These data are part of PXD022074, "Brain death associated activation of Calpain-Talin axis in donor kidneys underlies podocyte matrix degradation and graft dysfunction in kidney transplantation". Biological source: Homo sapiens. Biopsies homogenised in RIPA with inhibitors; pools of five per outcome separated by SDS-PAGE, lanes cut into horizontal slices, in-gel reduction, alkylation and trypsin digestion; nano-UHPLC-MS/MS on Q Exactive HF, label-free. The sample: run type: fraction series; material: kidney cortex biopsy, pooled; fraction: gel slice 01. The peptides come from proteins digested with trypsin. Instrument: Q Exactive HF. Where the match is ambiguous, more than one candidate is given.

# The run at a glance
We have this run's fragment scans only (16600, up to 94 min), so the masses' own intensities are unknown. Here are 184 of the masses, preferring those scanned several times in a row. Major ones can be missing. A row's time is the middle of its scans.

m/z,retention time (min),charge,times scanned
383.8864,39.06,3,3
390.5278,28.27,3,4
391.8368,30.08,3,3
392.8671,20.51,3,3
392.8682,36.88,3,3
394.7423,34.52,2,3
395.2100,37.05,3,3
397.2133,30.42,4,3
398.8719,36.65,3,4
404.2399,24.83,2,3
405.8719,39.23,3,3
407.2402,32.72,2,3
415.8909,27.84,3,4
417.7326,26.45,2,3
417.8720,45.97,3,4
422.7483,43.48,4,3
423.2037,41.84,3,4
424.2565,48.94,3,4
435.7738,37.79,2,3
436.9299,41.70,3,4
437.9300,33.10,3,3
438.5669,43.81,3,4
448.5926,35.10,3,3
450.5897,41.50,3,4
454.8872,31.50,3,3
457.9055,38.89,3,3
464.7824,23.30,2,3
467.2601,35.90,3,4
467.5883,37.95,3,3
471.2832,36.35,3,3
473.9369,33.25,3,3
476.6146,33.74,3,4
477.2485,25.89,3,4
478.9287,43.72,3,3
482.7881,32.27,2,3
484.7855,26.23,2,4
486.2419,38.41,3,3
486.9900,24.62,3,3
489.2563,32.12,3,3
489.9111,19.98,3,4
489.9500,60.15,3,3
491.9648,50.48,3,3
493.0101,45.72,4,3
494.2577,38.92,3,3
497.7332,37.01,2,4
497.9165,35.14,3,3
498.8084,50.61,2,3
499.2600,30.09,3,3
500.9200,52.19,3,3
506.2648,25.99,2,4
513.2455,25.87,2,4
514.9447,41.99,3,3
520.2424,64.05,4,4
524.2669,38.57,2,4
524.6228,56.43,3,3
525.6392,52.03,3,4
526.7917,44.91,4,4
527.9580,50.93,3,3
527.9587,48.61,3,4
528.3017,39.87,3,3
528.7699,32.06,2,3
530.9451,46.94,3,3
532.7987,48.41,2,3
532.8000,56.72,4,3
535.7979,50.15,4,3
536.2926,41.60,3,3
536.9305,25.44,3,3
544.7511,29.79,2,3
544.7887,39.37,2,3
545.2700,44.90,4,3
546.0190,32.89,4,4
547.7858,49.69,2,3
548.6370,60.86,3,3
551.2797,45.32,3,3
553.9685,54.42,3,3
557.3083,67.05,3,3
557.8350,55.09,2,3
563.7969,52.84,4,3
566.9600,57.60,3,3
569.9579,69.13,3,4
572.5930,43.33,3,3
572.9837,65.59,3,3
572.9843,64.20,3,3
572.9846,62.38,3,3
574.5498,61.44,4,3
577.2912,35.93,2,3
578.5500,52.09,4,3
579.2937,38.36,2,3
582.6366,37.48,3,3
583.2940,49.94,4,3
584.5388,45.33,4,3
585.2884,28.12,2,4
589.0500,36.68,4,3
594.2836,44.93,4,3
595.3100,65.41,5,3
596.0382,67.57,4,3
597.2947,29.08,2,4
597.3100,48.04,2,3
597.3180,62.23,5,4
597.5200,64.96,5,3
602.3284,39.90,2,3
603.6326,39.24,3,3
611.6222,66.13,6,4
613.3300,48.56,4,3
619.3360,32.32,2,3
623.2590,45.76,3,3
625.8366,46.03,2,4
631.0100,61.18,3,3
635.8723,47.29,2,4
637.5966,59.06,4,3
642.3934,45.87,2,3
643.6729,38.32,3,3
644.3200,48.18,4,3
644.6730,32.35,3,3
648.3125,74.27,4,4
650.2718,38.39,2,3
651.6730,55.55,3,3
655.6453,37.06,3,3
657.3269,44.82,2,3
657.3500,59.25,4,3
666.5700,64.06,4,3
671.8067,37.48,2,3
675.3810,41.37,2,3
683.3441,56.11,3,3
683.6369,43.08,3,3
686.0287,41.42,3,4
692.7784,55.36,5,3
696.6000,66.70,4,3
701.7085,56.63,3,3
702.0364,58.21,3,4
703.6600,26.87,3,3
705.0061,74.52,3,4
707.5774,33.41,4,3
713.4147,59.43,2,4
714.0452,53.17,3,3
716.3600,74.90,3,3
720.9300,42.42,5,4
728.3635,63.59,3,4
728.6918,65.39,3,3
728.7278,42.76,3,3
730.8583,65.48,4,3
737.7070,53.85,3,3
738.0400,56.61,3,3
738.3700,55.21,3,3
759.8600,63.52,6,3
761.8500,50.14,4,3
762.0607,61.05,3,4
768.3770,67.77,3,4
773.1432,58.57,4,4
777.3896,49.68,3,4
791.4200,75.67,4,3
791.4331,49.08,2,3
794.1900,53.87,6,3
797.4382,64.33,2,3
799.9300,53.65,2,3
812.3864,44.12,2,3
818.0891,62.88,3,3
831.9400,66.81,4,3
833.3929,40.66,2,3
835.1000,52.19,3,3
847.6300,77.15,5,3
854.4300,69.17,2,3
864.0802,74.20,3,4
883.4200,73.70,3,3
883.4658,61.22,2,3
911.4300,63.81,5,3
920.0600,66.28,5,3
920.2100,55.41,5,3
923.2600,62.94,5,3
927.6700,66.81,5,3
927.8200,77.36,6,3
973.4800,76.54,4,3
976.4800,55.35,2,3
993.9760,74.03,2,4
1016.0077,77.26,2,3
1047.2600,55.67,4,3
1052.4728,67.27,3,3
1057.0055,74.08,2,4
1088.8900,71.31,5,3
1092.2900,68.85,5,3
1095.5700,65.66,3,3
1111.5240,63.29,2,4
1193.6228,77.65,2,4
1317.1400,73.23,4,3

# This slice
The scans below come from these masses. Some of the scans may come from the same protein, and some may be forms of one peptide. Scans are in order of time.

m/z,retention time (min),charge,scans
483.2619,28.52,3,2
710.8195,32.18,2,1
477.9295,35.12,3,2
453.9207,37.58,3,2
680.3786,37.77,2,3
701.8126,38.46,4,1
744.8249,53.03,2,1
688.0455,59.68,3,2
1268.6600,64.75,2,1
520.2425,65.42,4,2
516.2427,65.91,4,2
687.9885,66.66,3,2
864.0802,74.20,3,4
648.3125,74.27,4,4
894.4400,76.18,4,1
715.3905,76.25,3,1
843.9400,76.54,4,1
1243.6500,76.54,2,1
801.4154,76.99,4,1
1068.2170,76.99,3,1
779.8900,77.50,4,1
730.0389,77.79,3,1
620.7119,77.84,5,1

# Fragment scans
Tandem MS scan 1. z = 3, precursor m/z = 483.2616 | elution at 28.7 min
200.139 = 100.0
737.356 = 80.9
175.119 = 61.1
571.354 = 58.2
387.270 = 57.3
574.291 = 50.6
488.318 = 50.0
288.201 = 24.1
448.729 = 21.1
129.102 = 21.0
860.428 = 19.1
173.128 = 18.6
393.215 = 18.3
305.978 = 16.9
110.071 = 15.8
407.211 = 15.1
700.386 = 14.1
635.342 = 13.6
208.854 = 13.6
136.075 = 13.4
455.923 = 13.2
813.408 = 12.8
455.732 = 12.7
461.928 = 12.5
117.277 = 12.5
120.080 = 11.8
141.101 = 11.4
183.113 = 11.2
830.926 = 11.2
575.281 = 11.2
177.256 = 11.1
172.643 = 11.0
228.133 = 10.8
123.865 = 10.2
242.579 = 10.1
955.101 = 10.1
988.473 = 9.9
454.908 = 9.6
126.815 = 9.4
Best hit: VRKADGGEM(ox)TVIR
Chance of being right: 0.90
Not ruled out: none in contention
From: Low-density lipoprotein receptor-related protein 2 (LRP2, P98164)
Fragment annotation:
* 175.119 = y1 +R
* 288.201 = y2 +I
* 387.270 = y3 +V
* 488.318 = y4 +T
* 635.342 = y5 +M(ox)
* 813.408 = b8
* 407.211 = b8^2+
* 571.354 = y5-CH4SO
* 860.428 = y8-H2O
* 120.080 = b2-NH3^2+
* 461.928 = prec-CH4SO^3+

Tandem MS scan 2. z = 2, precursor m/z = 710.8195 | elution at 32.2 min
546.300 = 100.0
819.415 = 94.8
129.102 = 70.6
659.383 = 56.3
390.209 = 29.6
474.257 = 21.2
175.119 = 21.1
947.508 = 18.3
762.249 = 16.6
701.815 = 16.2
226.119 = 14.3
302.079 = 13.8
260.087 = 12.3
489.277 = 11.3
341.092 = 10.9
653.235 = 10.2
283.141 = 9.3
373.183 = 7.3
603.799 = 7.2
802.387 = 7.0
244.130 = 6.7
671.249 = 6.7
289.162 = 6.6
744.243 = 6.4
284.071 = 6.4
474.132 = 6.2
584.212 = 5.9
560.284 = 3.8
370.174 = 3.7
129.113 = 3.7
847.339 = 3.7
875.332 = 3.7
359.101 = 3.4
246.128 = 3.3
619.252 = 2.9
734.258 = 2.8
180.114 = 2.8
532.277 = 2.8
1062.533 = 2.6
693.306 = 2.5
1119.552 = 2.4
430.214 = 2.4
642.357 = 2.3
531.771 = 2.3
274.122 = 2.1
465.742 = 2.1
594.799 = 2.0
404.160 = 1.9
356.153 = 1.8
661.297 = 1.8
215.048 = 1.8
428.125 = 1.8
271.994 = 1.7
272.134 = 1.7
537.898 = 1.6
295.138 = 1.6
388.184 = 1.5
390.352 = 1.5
Best hit: C(pyrocam)ASGDKC(cam)IGVTNR
Chance of being right: 0.75
Not ruled out: something else (0.25)
From: Low-density lipoprotein receptor-related protein 2 (LRP2, P98164), if the peptide is right
Fragment annotation:
* 175.119 = y1 +R
* 289.162 = y2 +N
* 390.209 = y3 +T
* 489.277 = y4 +V
* 546.300 = y5 +G
* 659.383 = y6 +I
* 819.415 = y7 +C(cam)
* 947.508 = y8 +K
* 474.257 = y8^2+
* 1062.533 = y9 +D
* 531.771 = y9^2+
* 1119.552 = y10 +G
* 560.284 = y10^2+
* 603.799 = y11^2+ +S
* 215.048 = b2 +C(pyrocam)A
* 302.079 = b3 +S
* 359.101 = b4 +G
* 474.132 = b5 +D
* 762.249 = b7 +KC(cam)
* 875.332 = b8 +I
* 272.134 = y2-NH3
* 373.183 = y3-NH3
* 642.357 = y6-NH3
* 802.387 = y7-NH3
* 465.742 = y8-NH3^2+
* 594.799 = y11-H2O^2+
* 284.071 = b3-H2O
* 341.092 = b4-H2O
* 584.212 = b6-H2O
* 744.243 = b7-H2O
* 734.258 = a7
* 847.339 = a8
* 701.815 = prec-H2O^2+
* 244.130 = int. DK
* 246.128 = int. C(cam)I-CO
* 260.087 = int. SGD
* 274.122 = int. C(cam)I
* 388.184 = int. SGDK
* 404.160 = int. DKC(cam)
* 430.214 = int. C(cam)IGV
* 129.113 = immonium R
* 532.277 = y9^2+ isotope

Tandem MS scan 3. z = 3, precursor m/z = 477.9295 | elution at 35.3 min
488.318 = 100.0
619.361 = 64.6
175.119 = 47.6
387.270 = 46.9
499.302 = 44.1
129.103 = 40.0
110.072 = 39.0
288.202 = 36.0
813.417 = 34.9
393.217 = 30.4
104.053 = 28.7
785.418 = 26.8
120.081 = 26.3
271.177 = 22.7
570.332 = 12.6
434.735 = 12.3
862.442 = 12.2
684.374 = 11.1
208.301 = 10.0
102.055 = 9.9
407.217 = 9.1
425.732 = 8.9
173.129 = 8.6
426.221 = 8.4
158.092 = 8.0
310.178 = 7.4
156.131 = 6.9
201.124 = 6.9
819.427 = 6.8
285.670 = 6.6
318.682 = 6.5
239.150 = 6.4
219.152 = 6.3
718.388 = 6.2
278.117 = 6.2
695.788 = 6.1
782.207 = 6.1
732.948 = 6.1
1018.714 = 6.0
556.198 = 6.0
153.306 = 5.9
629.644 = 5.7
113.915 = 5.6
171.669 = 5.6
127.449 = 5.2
Relative to scan 1, this peptide measures about 16.00 Da lighter. Shared peaks include that scan's b8, b8^2+, y1, y2, y3 and y4.
Best hit: VRKADGGEMTVIR
Chance of being right: 0.99
Not ruled out: none in contention
From: Low-density lipoprotein receptor-related protein 2 (LRP2, P98164)
Fragment annotation:
* 175.119 = y1 +R
* 288.202 = y2 +I
* 387.270 = y3 +V
* 488.318 = y4 +T
* 619.361 = y5 +M
* 310.178 = y5^2+
* 862.442 = y8 +GGE
* 570.332 = b5
* 285.670 = b5^2+
* 684.374 = b7 +GG
* 813.417 = b8 +E
* 407.217 = b8^2+
* 158.092 = y1-NH3
* 271.177 = y2-NH3
* 239.150 = b2-NH3
* 219.152 = b4-H2O^2+
* 785.418 = a8
* 173.129 = int. TV-CO
* 201.124 = int. TV
* 102.055 = immonium E
* 104.053 = immonium M

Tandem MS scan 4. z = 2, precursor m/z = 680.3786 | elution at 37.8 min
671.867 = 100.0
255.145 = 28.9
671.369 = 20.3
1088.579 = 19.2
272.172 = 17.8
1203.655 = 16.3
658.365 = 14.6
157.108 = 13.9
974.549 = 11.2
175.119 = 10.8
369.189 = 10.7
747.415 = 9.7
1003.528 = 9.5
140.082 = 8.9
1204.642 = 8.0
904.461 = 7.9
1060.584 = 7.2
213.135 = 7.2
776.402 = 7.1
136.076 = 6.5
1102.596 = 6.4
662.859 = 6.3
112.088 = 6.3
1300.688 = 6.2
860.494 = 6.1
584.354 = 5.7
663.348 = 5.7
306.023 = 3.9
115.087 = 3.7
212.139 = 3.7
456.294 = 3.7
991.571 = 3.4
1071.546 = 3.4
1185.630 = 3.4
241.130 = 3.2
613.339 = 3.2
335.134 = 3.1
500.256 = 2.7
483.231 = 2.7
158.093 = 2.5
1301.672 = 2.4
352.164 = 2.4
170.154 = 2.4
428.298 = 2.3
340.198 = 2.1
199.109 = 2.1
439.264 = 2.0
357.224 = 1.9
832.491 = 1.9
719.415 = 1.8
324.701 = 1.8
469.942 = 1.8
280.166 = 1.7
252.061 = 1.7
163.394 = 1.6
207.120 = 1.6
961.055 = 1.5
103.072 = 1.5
Best hit: RTVVQYLNNPR
Chance of being right: 0.99
Not ruled out: none in contention
From: Low-density lipoprotein receptor-related protein 2 (LRP2, P98164)
Fragment annotation:
* 175.119 = y1 +R
* 272.172 = y2 +P
* 500.256 = y4 +NN
* 613.339 = y5 +L
* 776.402 = y6 +Y
* 904.461 = y7 +Q
* 1003.528 = y8 +V
* 1102.596 = y9 +V
* 1203.655 = y10 +T
* 357.224 = b3 +RTV
* 456.294 = b4 +V
* 584.354 = b5 +Q
* 747.415 = b6 +Y
* 860.494 = b7 +L
* 974.549 = b8 +N
* 1088.579 = b9 +N
* 1185.630 = b10 +P
* 157.108 = y1-H2O
* 158.093 = y1-NH3
* 255.145 = y2-NH3
* 369.189 = y3-NH3
* 483.231 = y4-NH3
* 241.130 = b2-NH3
* 340.198 = b3-NH3
* 439.264 = b4-NH3
* 1071.546 = b9-NH3
* 428.298 = a4
* 719.415 = a6
* 1060.584 = a9
* 671.369 = prec-H2O^2+
* 671.867 = prec-NH3^2+
* 112.088 = immonium R-NH3
* 136.076 = immonium Y

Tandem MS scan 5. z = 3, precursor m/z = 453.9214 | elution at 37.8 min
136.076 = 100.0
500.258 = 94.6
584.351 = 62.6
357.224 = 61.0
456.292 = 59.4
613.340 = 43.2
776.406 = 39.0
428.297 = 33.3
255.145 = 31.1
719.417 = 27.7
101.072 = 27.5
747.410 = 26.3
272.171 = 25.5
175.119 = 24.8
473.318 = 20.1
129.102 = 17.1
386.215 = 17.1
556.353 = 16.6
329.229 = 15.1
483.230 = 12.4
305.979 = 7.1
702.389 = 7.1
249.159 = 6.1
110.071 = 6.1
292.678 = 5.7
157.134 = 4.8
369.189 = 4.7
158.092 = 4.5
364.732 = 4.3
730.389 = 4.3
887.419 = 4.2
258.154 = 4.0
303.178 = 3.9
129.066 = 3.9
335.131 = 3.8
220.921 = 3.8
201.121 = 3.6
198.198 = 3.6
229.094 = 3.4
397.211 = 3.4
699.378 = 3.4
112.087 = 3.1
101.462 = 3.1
The same neutral mass as scan 4, at another charge and at about the same time. The peaks in common include scan 4's b4, b5, b6, y1, y2, y4, y5 and y6.
Best hit: RTVVQYLNNPR
Chance of being right: 0.99
Not ruled out: none in contention
From: Low-density lipoprotein receptor-related protein 2 (LRP2, P98164)
Fragment annotation:
* 175.119 = y1 +R
* 272.171 = y2 +P
* 386.215 = y3 +N
* 500.258 = y4 +N
* 613.340 = y5 +L
* 776.406 = y6 +Y
* 258.154 = b2 +RT
* 357.224 = b3 +V
* 456.292 = b4 +V
* 584.351 = b5 +Q
* 292.678 = b5^2+
* 747.410 = b6 +Y
* 158.092 = y1-NH3
* 255.145 = y2-NH3
* 369.189 = y3-NH3
* 483.230 = y4-NH3
* 730.389 = b6-NH3
* 329.229 = a3
* 428.297 = a4
* 556.353 = a5
* 719.417 = a6
* 229.094 = int. NN
* 101.072 = immonium Q
* 112.087 = immonium R-NH3
* 136.076 = immonium Y

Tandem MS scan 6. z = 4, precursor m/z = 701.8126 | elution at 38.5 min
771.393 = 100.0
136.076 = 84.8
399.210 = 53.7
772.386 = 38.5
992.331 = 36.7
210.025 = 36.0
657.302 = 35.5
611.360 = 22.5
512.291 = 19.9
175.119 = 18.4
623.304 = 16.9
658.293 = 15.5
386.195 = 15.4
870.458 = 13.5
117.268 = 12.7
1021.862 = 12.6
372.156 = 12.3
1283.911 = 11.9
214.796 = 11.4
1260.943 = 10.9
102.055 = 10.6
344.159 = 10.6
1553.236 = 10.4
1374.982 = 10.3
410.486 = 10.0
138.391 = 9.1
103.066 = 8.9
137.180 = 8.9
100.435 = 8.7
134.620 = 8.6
Best hit: QPYATNPC(cam)KDNNGGC(cam)EQVC(cam)VLSHR
Chance of being right: 0.90
Not ruled out: none in contention
From: Low-density lipoprotein receptor-related protein 2 (LRP2, P98164)
Fragment annotation:
* 175.119 = y1 +R
* 399.210 = y3 +SH
* 512.291 = y4 +L
* 611.360 = y5 +V
* 771.393 = y6 +C(cam)
* 386.195 = y6^2+
* 870.458 = y7 +V
* 372.156 = b3-NH3
* 657.302 = b6-H2O
* 658.293 = b6-NH3
* 102.055 = immonium E
* 136.076 = immonium Y

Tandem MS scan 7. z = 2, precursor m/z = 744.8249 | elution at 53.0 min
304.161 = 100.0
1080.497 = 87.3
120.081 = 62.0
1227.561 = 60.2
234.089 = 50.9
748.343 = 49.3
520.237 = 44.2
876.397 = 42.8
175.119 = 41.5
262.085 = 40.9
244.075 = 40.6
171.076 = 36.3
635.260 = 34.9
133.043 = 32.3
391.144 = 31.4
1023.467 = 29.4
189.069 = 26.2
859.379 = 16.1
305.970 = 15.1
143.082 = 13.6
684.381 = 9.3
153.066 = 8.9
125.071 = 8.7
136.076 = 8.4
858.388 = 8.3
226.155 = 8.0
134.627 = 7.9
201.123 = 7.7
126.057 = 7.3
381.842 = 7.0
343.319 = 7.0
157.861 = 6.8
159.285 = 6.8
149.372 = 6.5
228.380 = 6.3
Best hit: C(cam)TFGFQLDTDER
Chance of being right: 0.99
Not ruled out: none in contention
From: Low-density lipoprotein receptor-related protein 2 (LRP2, P98164)
Fragment annotation:
* 175.119 = y1 +R
* 304.161 = y2 +E
* 520.237 = y4 +TD
* 635.260 = y5 +D
* 748.343 = y6 +L
* 876.397 = y7 +Q
* 1023.467 = y8 +F
* 1080.497 = y9 +G
* 1227.561 = y10 +F
* 262.085 = b2 +C(cam)T
* 858.388 = y7-H2O
* 859.379 = y7-NH3
* 244.075 = b2-H2O
* 391.144 = b3-H2O
* 133.043 = a1
* 234.089 = a2
* 120.081 = immonium F

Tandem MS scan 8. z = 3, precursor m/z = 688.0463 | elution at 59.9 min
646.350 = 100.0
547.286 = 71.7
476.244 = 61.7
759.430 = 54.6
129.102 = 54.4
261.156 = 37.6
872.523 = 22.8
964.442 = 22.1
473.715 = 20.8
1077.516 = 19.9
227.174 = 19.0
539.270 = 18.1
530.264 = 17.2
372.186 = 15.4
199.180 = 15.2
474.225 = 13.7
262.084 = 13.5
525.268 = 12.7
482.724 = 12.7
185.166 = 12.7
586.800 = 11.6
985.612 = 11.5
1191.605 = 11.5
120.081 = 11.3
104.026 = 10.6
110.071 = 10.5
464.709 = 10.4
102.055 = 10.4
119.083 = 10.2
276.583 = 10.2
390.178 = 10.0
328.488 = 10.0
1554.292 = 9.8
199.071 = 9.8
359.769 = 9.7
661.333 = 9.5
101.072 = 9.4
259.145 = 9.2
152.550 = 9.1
Best hit: TC(cam)KVTASESLLLLVASQNK
Chance of being right: 0.99
Not ruled out: none in contention
From: Low-density lipoprotein receptor-related protein 2 (LRP2, P98164)
Fragment annotation:
* 261.156 = y2 +NK
* 476.244 = y4 +SQ
* 547.286 = y5 +A
* 646.350 = y6 +V
* 759.430 = y7 +L
* 872.523 = y8 +L
* 985.612 = y9 +L
* 262.084 = b2 +TC(cam)
* 390.178 = b3 +K
* 661.333 = b6 +VTA
* 964.442 = b9 +SES
* 482.724 = b9^2+
* 1077.516 = b10 +L
* 539.270 = b10^2+
* 129.102 = y1-H2O
* 372.186 = y3-NH3
* 530.264 = y5-NH3
* 473.715 = b9-H2O^2+
* 586.800 = b11-H2O^2+
* 199.180 = int. LL-CO
* 227.174 = int. LL
* 101.072 = immonium Q
* 102.055 = immonium E

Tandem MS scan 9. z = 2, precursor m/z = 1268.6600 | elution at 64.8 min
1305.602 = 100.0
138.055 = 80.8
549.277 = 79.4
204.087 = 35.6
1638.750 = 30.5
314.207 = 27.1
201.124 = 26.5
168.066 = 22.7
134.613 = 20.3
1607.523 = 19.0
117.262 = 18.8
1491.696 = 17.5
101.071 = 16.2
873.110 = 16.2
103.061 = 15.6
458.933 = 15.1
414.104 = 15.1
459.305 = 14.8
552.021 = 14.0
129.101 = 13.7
Best hit: TVIVQDKIFWPC(cam)GLTIDYPNR as its M+1 isotope
Chance of being right: 0.90
Not ruled out: none in contention
From: Low-density lipoprotein receptor-related protein 2 (LRP2, P98164)
Fragment annotation:
* 549.277 = y4
* 1305.602 = y11
* 1491.696 = y12 +W
* 1638.750 = y13 +F
* 201.124 = b2 +TV
* 314.207 = b3 +I
* 101.071 = immonium Q

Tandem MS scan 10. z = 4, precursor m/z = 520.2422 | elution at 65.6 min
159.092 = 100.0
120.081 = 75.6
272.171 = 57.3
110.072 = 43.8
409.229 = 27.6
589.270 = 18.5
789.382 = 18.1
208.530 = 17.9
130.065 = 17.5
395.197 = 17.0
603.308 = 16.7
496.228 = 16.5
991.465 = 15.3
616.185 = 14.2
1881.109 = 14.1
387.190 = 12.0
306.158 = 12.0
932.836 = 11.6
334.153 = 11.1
Best hit: M(ox)NEHLLFWSDWGHHPR
Chance of being right: 0.90
Not ruled out: none in contention
From: Low-density lipoprotein receptor-related protein 2 (LRP2, P98164)
Fragment annotation:
* 272.171 = y2 +PR
* 409.229 = y3 +H
* 603.308 = y5 +GH
* 789.382 = y6 +W
* 395.197 = y6^2+
* 496.228 = y8^2+ +SD
* 589.270 = y9^2+ +W
* 306.158 = int. FW-CO
* 334.153 = int. FW
* 110.072 = immonium H
* 120.081 = immonium F
* 159.092 = immonium W

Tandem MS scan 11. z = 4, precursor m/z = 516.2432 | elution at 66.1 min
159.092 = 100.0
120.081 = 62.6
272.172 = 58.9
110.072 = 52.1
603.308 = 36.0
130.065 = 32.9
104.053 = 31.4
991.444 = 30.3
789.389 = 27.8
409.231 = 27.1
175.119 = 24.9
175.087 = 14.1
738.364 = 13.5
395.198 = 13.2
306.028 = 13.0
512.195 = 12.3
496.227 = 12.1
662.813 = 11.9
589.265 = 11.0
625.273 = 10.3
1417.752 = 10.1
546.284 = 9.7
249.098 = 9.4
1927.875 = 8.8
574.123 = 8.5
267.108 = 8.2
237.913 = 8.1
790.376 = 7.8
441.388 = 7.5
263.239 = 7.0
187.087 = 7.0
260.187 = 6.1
Relative to scan 10, this peptide measures about 16.00 Da lighter. The peaks in common include scan 10's y2, y3, y5, y6, y6^2+, y8^2+ and y9^2+.
Best hit: MNEHLLFWSDWGHHPR
Chance of being right: 0.99
Not ruled out: none in contention
From: Low-density lipoprotein receptor-related protein 2 (LRP2, P98164)
Fragment annotation:
* 175.119 = y1 +R
* 272.172 = y2 +P
* 409.231 = y3 +H
* 546.284 = y4 +H
* 603.308 = y5 +G
* 789.389 = y6 +W
* 395.198 = y6^2+
* 991.444 = y8 +SD
* 496.227 = y8^2+
* 589.265 = y9^2+ +W
* 512.195 = b4
* 625.273 = b5 +L
* 738.364 = b6 +L
* 249.098 = int. EH-H2O
* 267.108 = int. EH
* 104.053 = immonium M
* 110.072 = immonium H
* 120.081 = immonium F
* 159.092 = immonium W

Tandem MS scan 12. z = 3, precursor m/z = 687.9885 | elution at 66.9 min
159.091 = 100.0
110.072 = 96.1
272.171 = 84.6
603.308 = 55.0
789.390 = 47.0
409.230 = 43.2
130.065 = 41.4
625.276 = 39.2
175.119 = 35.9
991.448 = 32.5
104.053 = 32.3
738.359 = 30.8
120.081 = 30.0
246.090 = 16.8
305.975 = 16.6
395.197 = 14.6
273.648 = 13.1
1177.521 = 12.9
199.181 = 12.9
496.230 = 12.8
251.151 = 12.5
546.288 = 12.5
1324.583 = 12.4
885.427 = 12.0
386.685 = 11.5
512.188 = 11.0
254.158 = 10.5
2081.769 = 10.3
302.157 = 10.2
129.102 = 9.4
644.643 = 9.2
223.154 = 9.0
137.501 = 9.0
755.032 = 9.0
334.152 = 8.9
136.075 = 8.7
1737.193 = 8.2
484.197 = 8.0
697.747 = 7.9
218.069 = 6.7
Same neutral mass as scan 11, in a different charge state. The peaks in common include that scan's y2, y3, y4, y5, y6, y6^2+, y8 and y8^2+.
Best hit: MNEHLLFWSDWGHHPR
Chance of being right: 0.99
Not ruled out: none in contention
From: Low-density lipoprotein receptor-related protein 2 (LRP2, P98164)
Fragment annotation:
* 175.119 = y1 +R
* 272.171 = y2 +P
* 409.230 = y3 +H
* 546.288 = y4 +H
* 273.648 = y4^2+
* 603.308 = y5 +G
* 302.157 = y5^2+
* 789.390 = y6 +W
* 395.197 = y6^2+
* 991.448 = y8 +SD
* 496.230 = y8^2+
* 1177.521 = y9 +W
* 1324.583 = y10 +F
* 246.090 = b2 +MN
* 512.188 = b4 +EH
* 625.276 = b5 +L
* 738.359 = b6 +L
* 885.427 = b7 +F
* 386.685 = y6-NH3^2+
* 484.197 = a4
* 223.154 = int. HL-CO
* 251.151 = int. HL
* 334.152 = int. FW
* 104.053 = immonium M
* 110.072 = immonium H
* 120.081 = immonium F
* 159.091 = immonium W

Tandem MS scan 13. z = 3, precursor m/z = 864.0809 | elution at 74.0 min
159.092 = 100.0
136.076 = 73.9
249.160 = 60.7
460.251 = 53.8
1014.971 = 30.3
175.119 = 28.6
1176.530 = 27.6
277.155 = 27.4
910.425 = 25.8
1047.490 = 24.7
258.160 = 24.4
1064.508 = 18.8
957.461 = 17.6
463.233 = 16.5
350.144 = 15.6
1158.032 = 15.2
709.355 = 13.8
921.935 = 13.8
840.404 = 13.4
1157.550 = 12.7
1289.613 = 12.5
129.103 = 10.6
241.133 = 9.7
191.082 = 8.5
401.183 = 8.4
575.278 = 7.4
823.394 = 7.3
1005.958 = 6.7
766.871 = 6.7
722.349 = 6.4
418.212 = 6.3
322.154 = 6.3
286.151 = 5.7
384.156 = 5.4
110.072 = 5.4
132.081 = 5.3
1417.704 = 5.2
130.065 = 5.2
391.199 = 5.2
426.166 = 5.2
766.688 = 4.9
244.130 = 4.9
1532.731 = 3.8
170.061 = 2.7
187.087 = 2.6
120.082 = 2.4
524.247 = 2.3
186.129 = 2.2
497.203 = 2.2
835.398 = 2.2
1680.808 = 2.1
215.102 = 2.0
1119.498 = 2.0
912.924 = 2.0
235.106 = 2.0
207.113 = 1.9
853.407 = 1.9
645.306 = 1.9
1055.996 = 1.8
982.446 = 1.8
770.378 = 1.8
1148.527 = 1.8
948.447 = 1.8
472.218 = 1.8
Best hit: LYWVDAYFDKIEHSTFDGLDR
Chance of being right: 0.99
Not ruled out: none in contention
From: Low-density lipoprotein receptor-related protein 2 (LRP2, P98164)
Fragment annotation:
* 175.119 = y1 +R
* 460.251 = y4 +GLD
* 575.278 = y5 +D
* 722.349 = y6 +F
* 823.394 = y7 +T
* 910.425 = y8 +S
* 1047.490 = y9 +H
* 524.247 = y9^2+
* 1176.530 = y10 +E
* 1289.613 = y11 +I
* 645.306 = y11^2+
* 1417.704 = y12 +K
* 709.355 = y12^2+
* 1532.731 = y13 +D
* 766.871 = y13^2+
* 840.404 = y14^2+ +F
* 921.935 = y15^2+ +Y
* 957.461 = y16^2+ +A
* 1014.971 = y17^2+ +D
* 1064.508 = y18^2+ +V
* 1157.550 = y19^2+ +W
* 277.155 = b2 +LY
* 463.233 = b3 +W
* 1680.808 = b13
* 912.924 = y15-H2O^2+
* 948.447 = y16-H2O^2+
* 1005.958 = y17-H2O^2+
* 1055.996 = y18-NH3^2+
* 1148.527 = y19-H2O^2+
* 249.160 = a2
* 207.113 = int. AY-CO
* 215.102 = int. VD
* 235.106 = int. AY
* 244.130 = int. DK
* 391.199 = int. FDK
* 401.183 = int. WVD
* 426.166 = int. YFD
* 472.218 = int. WVDA
* 497.203 = int. DAYF
* 110.072 = immonium H
* 120.082 = immonium F
* 136.076 = immonium Y
* 159.092 = immonium W

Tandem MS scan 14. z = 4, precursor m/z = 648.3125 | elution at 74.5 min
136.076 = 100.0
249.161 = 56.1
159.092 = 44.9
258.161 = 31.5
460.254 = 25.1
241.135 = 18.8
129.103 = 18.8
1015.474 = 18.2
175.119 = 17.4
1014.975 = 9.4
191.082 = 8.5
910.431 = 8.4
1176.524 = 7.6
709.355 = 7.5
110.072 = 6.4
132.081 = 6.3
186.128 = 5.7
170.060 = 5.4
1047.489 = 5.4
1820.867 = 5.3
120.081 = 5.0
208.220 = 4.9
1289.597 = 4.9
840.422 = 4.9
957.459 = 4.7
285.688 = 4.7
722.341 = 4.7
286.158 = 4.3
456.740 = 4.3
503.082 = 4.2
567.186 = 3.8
Same neutral mass as scan 13, in a different charge state. Shared peaks include scan 13's y8, y9, y10, y11, y12^2+, y14^2+, y16^2+ and y17^2+.
Best hit: LYWVDAYFDKIEHSTFDGLDR
Chance of being right: 0.99
Not ruled out: none in contention
From: Low-density lipoprotein receptor-related protein 2 (LRP2, P98164)
Fragment annotation:
* 175.119 = y1 +R
* 460.254 = y4 +GLD
* 722.341 = y6 +FD
* 910.431 = y8 +ST
* 1047.489 = y9 +H
* 1176.524 = y10 +E
* 1289.597 = y11 +I
* 709.355 = y12^2+ +K
* 840.422 = y14^2+ +FD
* 957.459 = y16^2+ +AY
* 1014.975 = y17^2+ +D
* 249.161 = a2
* 258.161 = int. WV-CO
* 286.158 = int. WV
* 110.072 = immonium H
* 120.081 = immonium F
* 136.076 = immonium Y
* 159.092 = immonium W
* 1015.474 = y17^2+ isotope

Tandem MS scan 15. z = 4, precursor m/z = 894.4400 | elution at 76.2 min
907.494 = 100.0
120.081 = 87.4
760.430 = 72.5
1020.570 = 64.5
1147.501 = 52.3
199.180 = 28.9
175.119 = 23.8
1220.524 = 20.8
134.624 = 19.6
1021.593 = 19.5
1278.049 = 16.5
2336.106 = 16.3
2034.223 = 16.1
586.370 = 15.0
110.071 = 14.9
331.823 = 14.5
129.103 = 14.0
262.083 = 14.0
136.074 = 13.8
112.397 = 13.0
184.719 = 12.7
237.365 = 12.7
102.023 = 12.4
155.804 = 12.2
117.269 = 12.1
Best hit: C(cam)TFGFQLDTDERHC(cam)IAVQN(deam)FLIFSSQVAIR as its M+1 isotope
Chance of being right: 0.30
Not ruled out: C(cam)TFGFQLDTDERHC(cam)IAVQNFLIFSSQVAIR as its M+2 isotope (0.20); C(cam)TFGFQ(deam)LDTDERHC(cam)IAVQNFLIFSSQVAIR as its M+1 isotope (0.05); something else (0.45)
Deamidation and a 13C precursor both add about 1 Da.
From: Low-density lipoprotein receptor-related protein 2 (LRP2, P98164), if the peptide is right
Fragment annotation (top candidate):
* 175.119 = y1 +R
* 586.370 = y5
* 760.430 = y7 +SS
* 907.494 = y8 +F
* 1020.570 = y9 +I
* 262.083 = b2 +C(cam)T
* 1147.501 = b19^2+
* 110.071 = immonium H
* 120.081 = immonium F

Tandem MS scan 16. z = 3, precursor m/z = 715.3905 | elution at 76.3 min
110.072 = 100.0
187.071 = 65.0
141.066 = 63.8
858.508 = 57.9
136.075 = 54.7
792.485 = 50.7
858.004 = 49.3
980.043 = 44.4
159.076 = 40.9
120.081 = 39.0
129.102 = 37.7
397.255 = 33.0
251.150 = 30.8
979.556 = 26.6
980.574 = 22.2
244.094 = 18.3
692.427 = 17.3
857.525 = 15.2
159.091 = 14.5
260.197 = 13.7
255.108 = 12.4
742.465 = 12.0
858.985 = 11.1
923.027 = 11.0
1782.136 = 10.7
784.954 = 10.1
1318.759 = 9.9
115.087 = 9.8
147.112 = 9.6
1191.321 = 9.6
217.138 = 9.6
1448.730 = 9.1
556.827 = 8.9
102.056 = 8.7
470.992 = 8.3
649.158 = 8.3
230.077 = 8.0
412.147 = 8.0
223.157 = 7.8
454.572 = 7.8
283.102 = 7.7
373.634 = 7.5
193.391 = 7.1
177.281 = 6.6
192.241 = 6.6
Best hit: ADGGEMTVIRSGIAYILHLK
Chance of being right: 0.90
Not ruled out: none in contention
From: Low-density lipoprotein receptor-related protein 2 (LRP2, P98164)
Fragment annotation:
* 147.112 = y1 +K
* 260.197 = y2 +L
* 397.255 = y3 +H
* 857.525 = y7
* 692.427 = y12^2+
* 792.485 = y14^2+ +TV
* 858.004 = y15^2+ +M
* 979.556 = y18^2+ +GGE
* 187.071 = b2 +AD
* 244.094 = b3 +G
* 129.102 = y1-H2O
* 283.102 = b4-H2O
* 412.147 = b5-H2O
* 159.076 = a2
* 223.157 = int. LH-CO
* 230.077 = int. DGG
* 251.150 = int. LH
* 102.056 = immonium E
* 110.072 = immonium H
* 136.075 = immonium Y
* 858.508 = y15^2+ isotope

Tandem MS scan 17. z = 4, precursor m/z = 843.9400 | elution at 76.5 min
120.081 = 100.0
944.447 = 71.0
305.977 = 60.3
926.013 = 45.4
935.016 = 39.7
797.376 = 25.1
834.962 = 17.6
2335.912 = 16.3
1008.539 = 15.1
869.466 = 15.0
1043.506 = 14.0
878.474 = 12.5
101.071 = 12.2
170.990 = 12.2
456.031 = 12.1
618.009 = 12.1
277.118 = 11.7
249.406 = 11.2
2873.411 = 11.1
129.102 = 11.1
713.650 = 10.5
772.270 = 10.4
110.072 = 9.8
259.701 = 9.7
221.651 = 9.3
Best hit: unidentified

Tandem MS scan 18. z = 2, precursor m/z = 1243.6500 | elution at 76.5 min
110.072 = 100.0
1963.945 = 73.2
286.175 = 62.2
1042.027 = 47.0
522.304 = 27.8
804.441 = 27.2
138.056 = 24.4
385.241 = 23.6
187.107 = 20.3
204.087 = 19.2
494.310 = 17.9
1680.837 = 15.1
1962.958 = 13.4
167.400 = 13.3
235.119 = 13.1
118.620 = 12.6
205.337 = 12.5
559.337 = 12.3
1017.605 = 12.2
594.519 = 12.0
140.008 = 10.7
Best hit: SVVVHPFAGYLFFTDWFRPAK as its M+2 isotope
Chance of being right: 0.90
Not ruled out: none in contention
From: Low-density lipoprotein receptor-related protein 2 (LRP2, P98164)
Fragment annotation:
* 804.441 = y6
* 1962.958 = y16
* 187.107 = b2 +SV
* 286.175 = b3 +V
* 385.241 = b4 +V
* 522.304 = b5 +H
* 1680.837 = b15
* 1042.027 = y17-NH3^2+
* 494.310 = a5
* 235.119 = int. HP
* 110.072 = immonium H
* 1963.945 = y16 isotope

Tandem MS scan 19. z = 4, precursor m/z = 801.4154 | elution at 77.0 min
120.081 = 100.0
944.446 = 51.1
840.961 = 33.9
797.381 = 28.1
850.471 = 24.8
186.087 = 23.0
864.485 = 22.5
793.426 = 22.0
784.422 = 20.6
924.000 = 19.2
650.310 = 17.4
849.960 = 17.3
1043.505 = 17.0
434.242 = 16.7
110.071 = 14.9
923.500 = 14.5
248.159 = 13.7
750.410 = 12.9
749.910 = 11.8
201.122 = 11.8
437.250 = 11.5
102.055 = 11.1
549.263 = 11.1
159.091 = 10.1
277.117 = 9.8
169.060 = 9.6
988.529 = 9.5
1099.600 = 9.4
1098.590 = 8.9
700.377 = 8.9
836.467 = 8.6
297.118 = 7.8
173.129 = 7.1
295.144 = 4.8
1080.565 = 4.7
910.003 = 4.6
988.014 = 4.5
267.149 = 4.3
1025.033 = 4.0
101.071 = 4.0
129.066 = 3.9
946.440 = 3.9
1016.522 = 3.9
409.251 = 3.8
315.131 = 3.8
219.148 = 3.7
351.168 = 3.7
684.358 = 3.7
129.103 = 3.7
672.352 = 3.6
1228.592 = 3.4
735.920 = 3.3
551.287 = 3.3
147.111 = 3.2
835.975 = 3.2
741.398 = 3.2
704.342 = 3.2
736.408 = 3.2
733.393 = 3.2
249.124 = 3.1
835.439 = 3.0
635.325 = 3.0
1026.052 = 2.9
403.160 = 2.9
Best hit: TVVHGGSLIPHPFGVSLFEGQVFFTDWTK
Chance of being right: 0.99
Not ruled out: none in contention
From: Low-density lipoprotein receptor-related protein 2 (LRP2, P98164)
Fragment annotation:
* 147.111 = y1 +K
* 248.159 = y2 +T
* 434.242 = y3 +W
* 549.263 = y4 +D
* 650.310 = y5 +T
* 797.381 = y6 +F
* 944.446 = y7 +F
* 1043.505 = y8 +V
* 1228.592 = y10 +GQ
* 201.122 = b2 +TV
* 437.250 = b4 +VH
* 551.287 = b6 +GG
* 864.485 = b9 +SLI
* 1098.590 = b11 +PH
* 700.377 = b14^2+ +PFG
* 749.910 = b15^2+ +V
* 793.426 = b16^2+ +S
* 849.960 = b17^2+ +L
* 923.500 = b18^2+ +F
* 988.014 = b19^2+ +E
* 1016.522 = b20^2+ +G
* 1080.565 = b21^2+ +Q
* 129.103 = y1-H2O
* 267.149 = b6-H2O^2+
* 733.393 = b8-H2O
* 784.422 = b16-H2O^2+
* 840.961 = b17-H2O^2+
* 173.129 = a2
* 409.251 = a4
* 186.087 = int. GQ
* 249.124 = int. FT
* 277.117 = int. FE
* 295.144 = int. FF
* 403.160 = int. TDW
* 635.325 = int. PHPFGV
* 101.071 = immonium Q
* 102.055 = immonium E
* 110.071 = immonium H
* 120.081 = immonium F
* 159.091 = immonium W
* 750.410 = b15^2+ isotope
* 924.000 = b18^2+ isotope
* 1099.600 = b11 isotope

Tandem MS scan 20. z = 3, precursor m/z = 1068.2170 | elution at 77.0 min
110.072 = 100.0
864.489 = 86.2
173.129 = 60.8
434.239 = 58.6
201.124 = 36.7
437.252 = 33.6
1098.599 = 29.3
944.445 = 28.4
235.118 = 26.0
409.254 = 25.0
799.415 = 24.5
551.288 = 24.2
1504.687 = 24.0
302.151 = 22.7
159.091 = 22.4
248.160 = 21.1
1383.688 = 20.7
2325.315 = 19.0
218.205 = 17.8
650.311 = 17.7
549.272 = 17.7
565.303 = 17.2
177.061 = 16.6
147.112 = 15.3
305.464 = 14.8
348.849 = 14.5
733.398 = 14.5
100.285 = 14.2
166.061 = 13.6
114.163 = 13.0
The same neutral mass as scan 19, at another charge and at about the same time. Recurring here: that scan's b9, b11, y1, y2, y3, y4, y5 and y7.
Best hit: TVVHGGSLIPHPFGVSLFEGQVFFTDWTK
Chance of being right: 0.90
Not ruled out: none in contention
From: Low-density lipoprotein receptor-related protein 2 (LRP2, P98164)
Fragment annotation:
* 147.112 = y1 +K
* 248.160 = y2 +T
* 434.239 = y3 +W
* 549.272 = y4 +D
* 650.311 = y5 +T
* 944.445 = y7 +FF
* 1504.687 = y12
* 1383.688 = y25^2+
* 201.124 = b2 +TV
* 437.252 = b4 +VH
* 551.288 = b6 +GG
* 864.489 = b9 +SLI
* 1098.599 = b11 +PH
* 733.398 = b8-H2O
* 173.129 = a2
* 409.254 = a4
* 235.118 = int. PH
* 302.151 = int. PFG
* 110.072 = immonium H
* 159.091 = immonium W

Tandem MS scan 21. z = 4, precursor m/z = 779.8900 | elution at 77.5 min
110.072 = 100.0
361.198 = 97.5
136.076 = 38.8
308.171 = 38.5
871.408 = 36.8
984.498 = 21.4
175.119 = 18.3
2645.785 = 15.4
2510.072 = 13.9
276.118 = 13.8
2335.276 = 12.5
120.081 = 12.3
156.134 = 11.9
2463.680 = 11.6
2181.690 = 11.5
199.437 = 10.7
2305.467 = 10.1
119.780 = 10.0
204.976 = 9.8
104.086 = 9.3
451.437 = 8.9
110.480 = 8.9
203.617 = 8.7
Best hit: LGHIEQM(ox)THPFGLAIFGEHLFFTDWR as its M+1 isotope
Chance of being right: 0.45
Not ruled out: LGHIEQMTHP(ox)FGLAIFGEHLFFTDWR as its M+1 isotope (0.15); something else (0.40)
Same sequence; the site is what is uncertain.
From: Low-density lipoprotein receptor-related protein 2 (LRP2, P98164), if the peptide is right
Fragment annotation (top candidate):
* 175.119 = y1 +R
* 361.198 = y2 +W
* 871.408 = y6
* 984.498 = y7 +L
* 308.171 = b3 +LGH
* 110.072 = immonium H
* 120.081 = immonium F

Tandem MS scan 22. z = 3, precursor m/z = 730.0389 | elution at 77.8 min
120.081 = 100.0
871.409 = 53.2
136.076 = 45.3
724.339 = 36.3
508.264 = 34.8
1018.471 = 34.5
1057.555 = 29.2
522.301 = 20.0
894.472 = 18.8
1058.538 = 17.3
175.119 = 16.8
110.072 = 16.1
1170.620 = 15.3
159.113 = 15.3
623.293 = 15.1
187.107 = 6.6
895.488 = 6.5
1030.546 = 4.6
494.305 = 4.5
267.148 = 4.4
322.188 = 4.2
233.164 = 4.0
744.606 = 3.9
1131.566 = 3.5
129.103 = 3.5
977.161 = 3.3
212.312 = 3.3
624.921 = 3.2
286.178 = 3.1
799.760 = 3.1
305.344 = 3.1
Best hit: SVVVHPFAGYLFFTDWFR
Chance of being right: 0.99
Not ruled out: none in contention
From: Low-density lipoprotein receptor-related protein 2 (LRP2, P98164)
Fragment annotation:
* 175.119 = y1 +R
* 322.188 = y2 +F
* 508.264 = y3 +W
* 623.293 = y4 +D
* 724.339 = y5 +T
* 871.409 = y6 +F
* 1018.471 = y7 +F
* 1131.566 = y8 +L
* 187.107 = b2 +SV
* 286.178 = b3 +V
* 522.301 = b5 +VH
* 894.472 = b9
* 1057.555 = b10 +Y
* 1170.620 = b11 +L
* 159.113 = a2
* 494.305 = a5
* 110.072 = immonium H
* 120.081 = immonium F
* 136.076 = immonium Y

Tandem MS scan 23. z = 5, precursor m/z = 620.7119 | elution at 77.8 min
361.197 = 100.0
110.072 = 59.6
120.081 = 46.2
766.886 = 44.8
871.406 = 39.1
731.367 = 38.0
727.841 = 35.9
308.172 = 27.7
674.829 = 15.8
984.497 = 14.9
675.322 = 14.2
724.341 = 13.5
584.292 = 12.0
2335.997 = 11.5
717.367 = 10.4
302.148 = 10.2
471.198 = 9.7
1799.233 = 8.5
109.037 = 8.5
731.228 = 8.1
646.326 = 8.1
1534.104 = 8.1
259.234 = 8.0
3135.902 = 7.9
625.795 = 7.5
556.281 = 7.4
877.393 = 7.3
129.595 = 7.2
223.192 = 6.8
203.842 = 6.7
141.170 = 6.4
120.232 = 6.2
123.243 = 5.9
Best hit: LGHIEQMTHPFGLAIFGEHLFFTDWR
Chance of being right: 0.90
Not ruled out: none in contention
From: Low-density lipoprotein receptor-related protein 2 (LRP2, P98164)
Fragment annotation:
* 361.197 = y2 +WR
* 724.341 = y5 +FTD
* 871.406 = y6 +F
* 984.497 = y7 +L
* 625.795 = y9^2+ +EH
* 727.841 = y11^2+ +FG
* 308.172 = b3 +LGH
* 646.326 = b11^2+
* 674.829 = b12^2+ +G
* 731.367 = b13^2+ +L
* 766.886 = b14^2+ +A
* 302.148 = int. PFG
* 471.198 = int. FGEH
* 110.072 = immonium H
* 120.081 = immonium F

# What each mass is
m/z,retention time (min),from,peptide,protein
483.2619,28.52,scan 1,VRKADGGEM(ox)TVIR,LRP2
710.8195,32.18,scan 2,C(pyrocam)ASGDKC(cam)IGVTNR (uncertain),"LRP2, if the peptide is right"
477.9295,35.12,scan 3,VRKADGGEMTVIR,LRP2
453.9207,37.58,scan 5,RTVVQYLNNPR,LRP2
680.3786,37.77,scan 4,RTVVQYLNNPR,LRP2
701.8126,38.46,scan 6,QPYATNPC(cam)KDNNGGC(cam)EQVC(cam)VLSHR,LRP2
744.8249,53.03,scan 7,C(cam)TFGFQLDTDER,LRP2
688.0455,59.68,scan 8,TC(cam)KVTASESLLLLVASQNK,LRP2
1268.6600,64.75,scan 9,TVIVQDKIFWPC(cam)GLTIDYPNR as its M+1 isotope,LRP2
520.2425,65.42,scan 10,M(ox)NEHLLFWSDWGHHPR,LRP2
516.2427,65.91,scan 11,MNEHLLFWSDWGHHPR,LRP2
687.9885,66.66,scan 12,MNEHLLFWSDWGHHPR,LRP2
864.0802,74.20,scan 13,LYWVDAYFDKIEHSTFDGLDR,LRP2
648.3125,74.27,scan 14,LYWVDAYFDKIEHSTFDGLDR,LRP2
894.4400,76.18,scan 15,C(cam)TFGFQLDTDERHC(cam)IAVQN(deam)FLIFSSQVAIR as its M+1 isotope (only a guess),"LRP2, if the peptide is right"
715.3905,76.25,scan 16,ADGGEMTVIRSGIAYILHLK,LRP2
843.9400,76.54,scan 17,not assigned,-
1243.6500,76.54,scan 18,SVVVHPFAGYLFFTDWFRPAK as its M+2 isotope,LRP2
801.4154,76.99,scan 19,TVVHGGSLIPHPFGVSLFEGQVFFTDWTK,LRP2
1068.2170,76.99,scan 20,TVVHGGSLIPHPFGVSLFEGQVFFTDWTK,LRP2
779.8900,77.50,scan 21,LGHIEQM(ox)THPFGLAIFGEHLFFTDWR as its M+1 isotope (only a guess),"LRP2, if the peptide is right"
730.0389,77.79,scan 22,SVVVHPFAGYLFFTDWFR,LRP2
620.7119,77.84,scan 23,LGHIEQMTHPFGLAIFGEHLFFTDWR,LRP2

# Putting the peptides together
- Scans 1, 3, 4, 5, 6, 7, 8, 9, 10, 11, 12, 13, 14, 16, 18, 19, 20, 22 and 23: 13 peptides of Low-density lipoprotein receptor-related protein 2 (LRP2, P98164). These scans cover residues 593-621, 656-679, 691-702, 819-850, 884-904, 907-932, 939-961, 1427-1445, 1563-1578 and 1590-1610 of its 4655 residues. Scans 2, 15 and 21 may belong here too.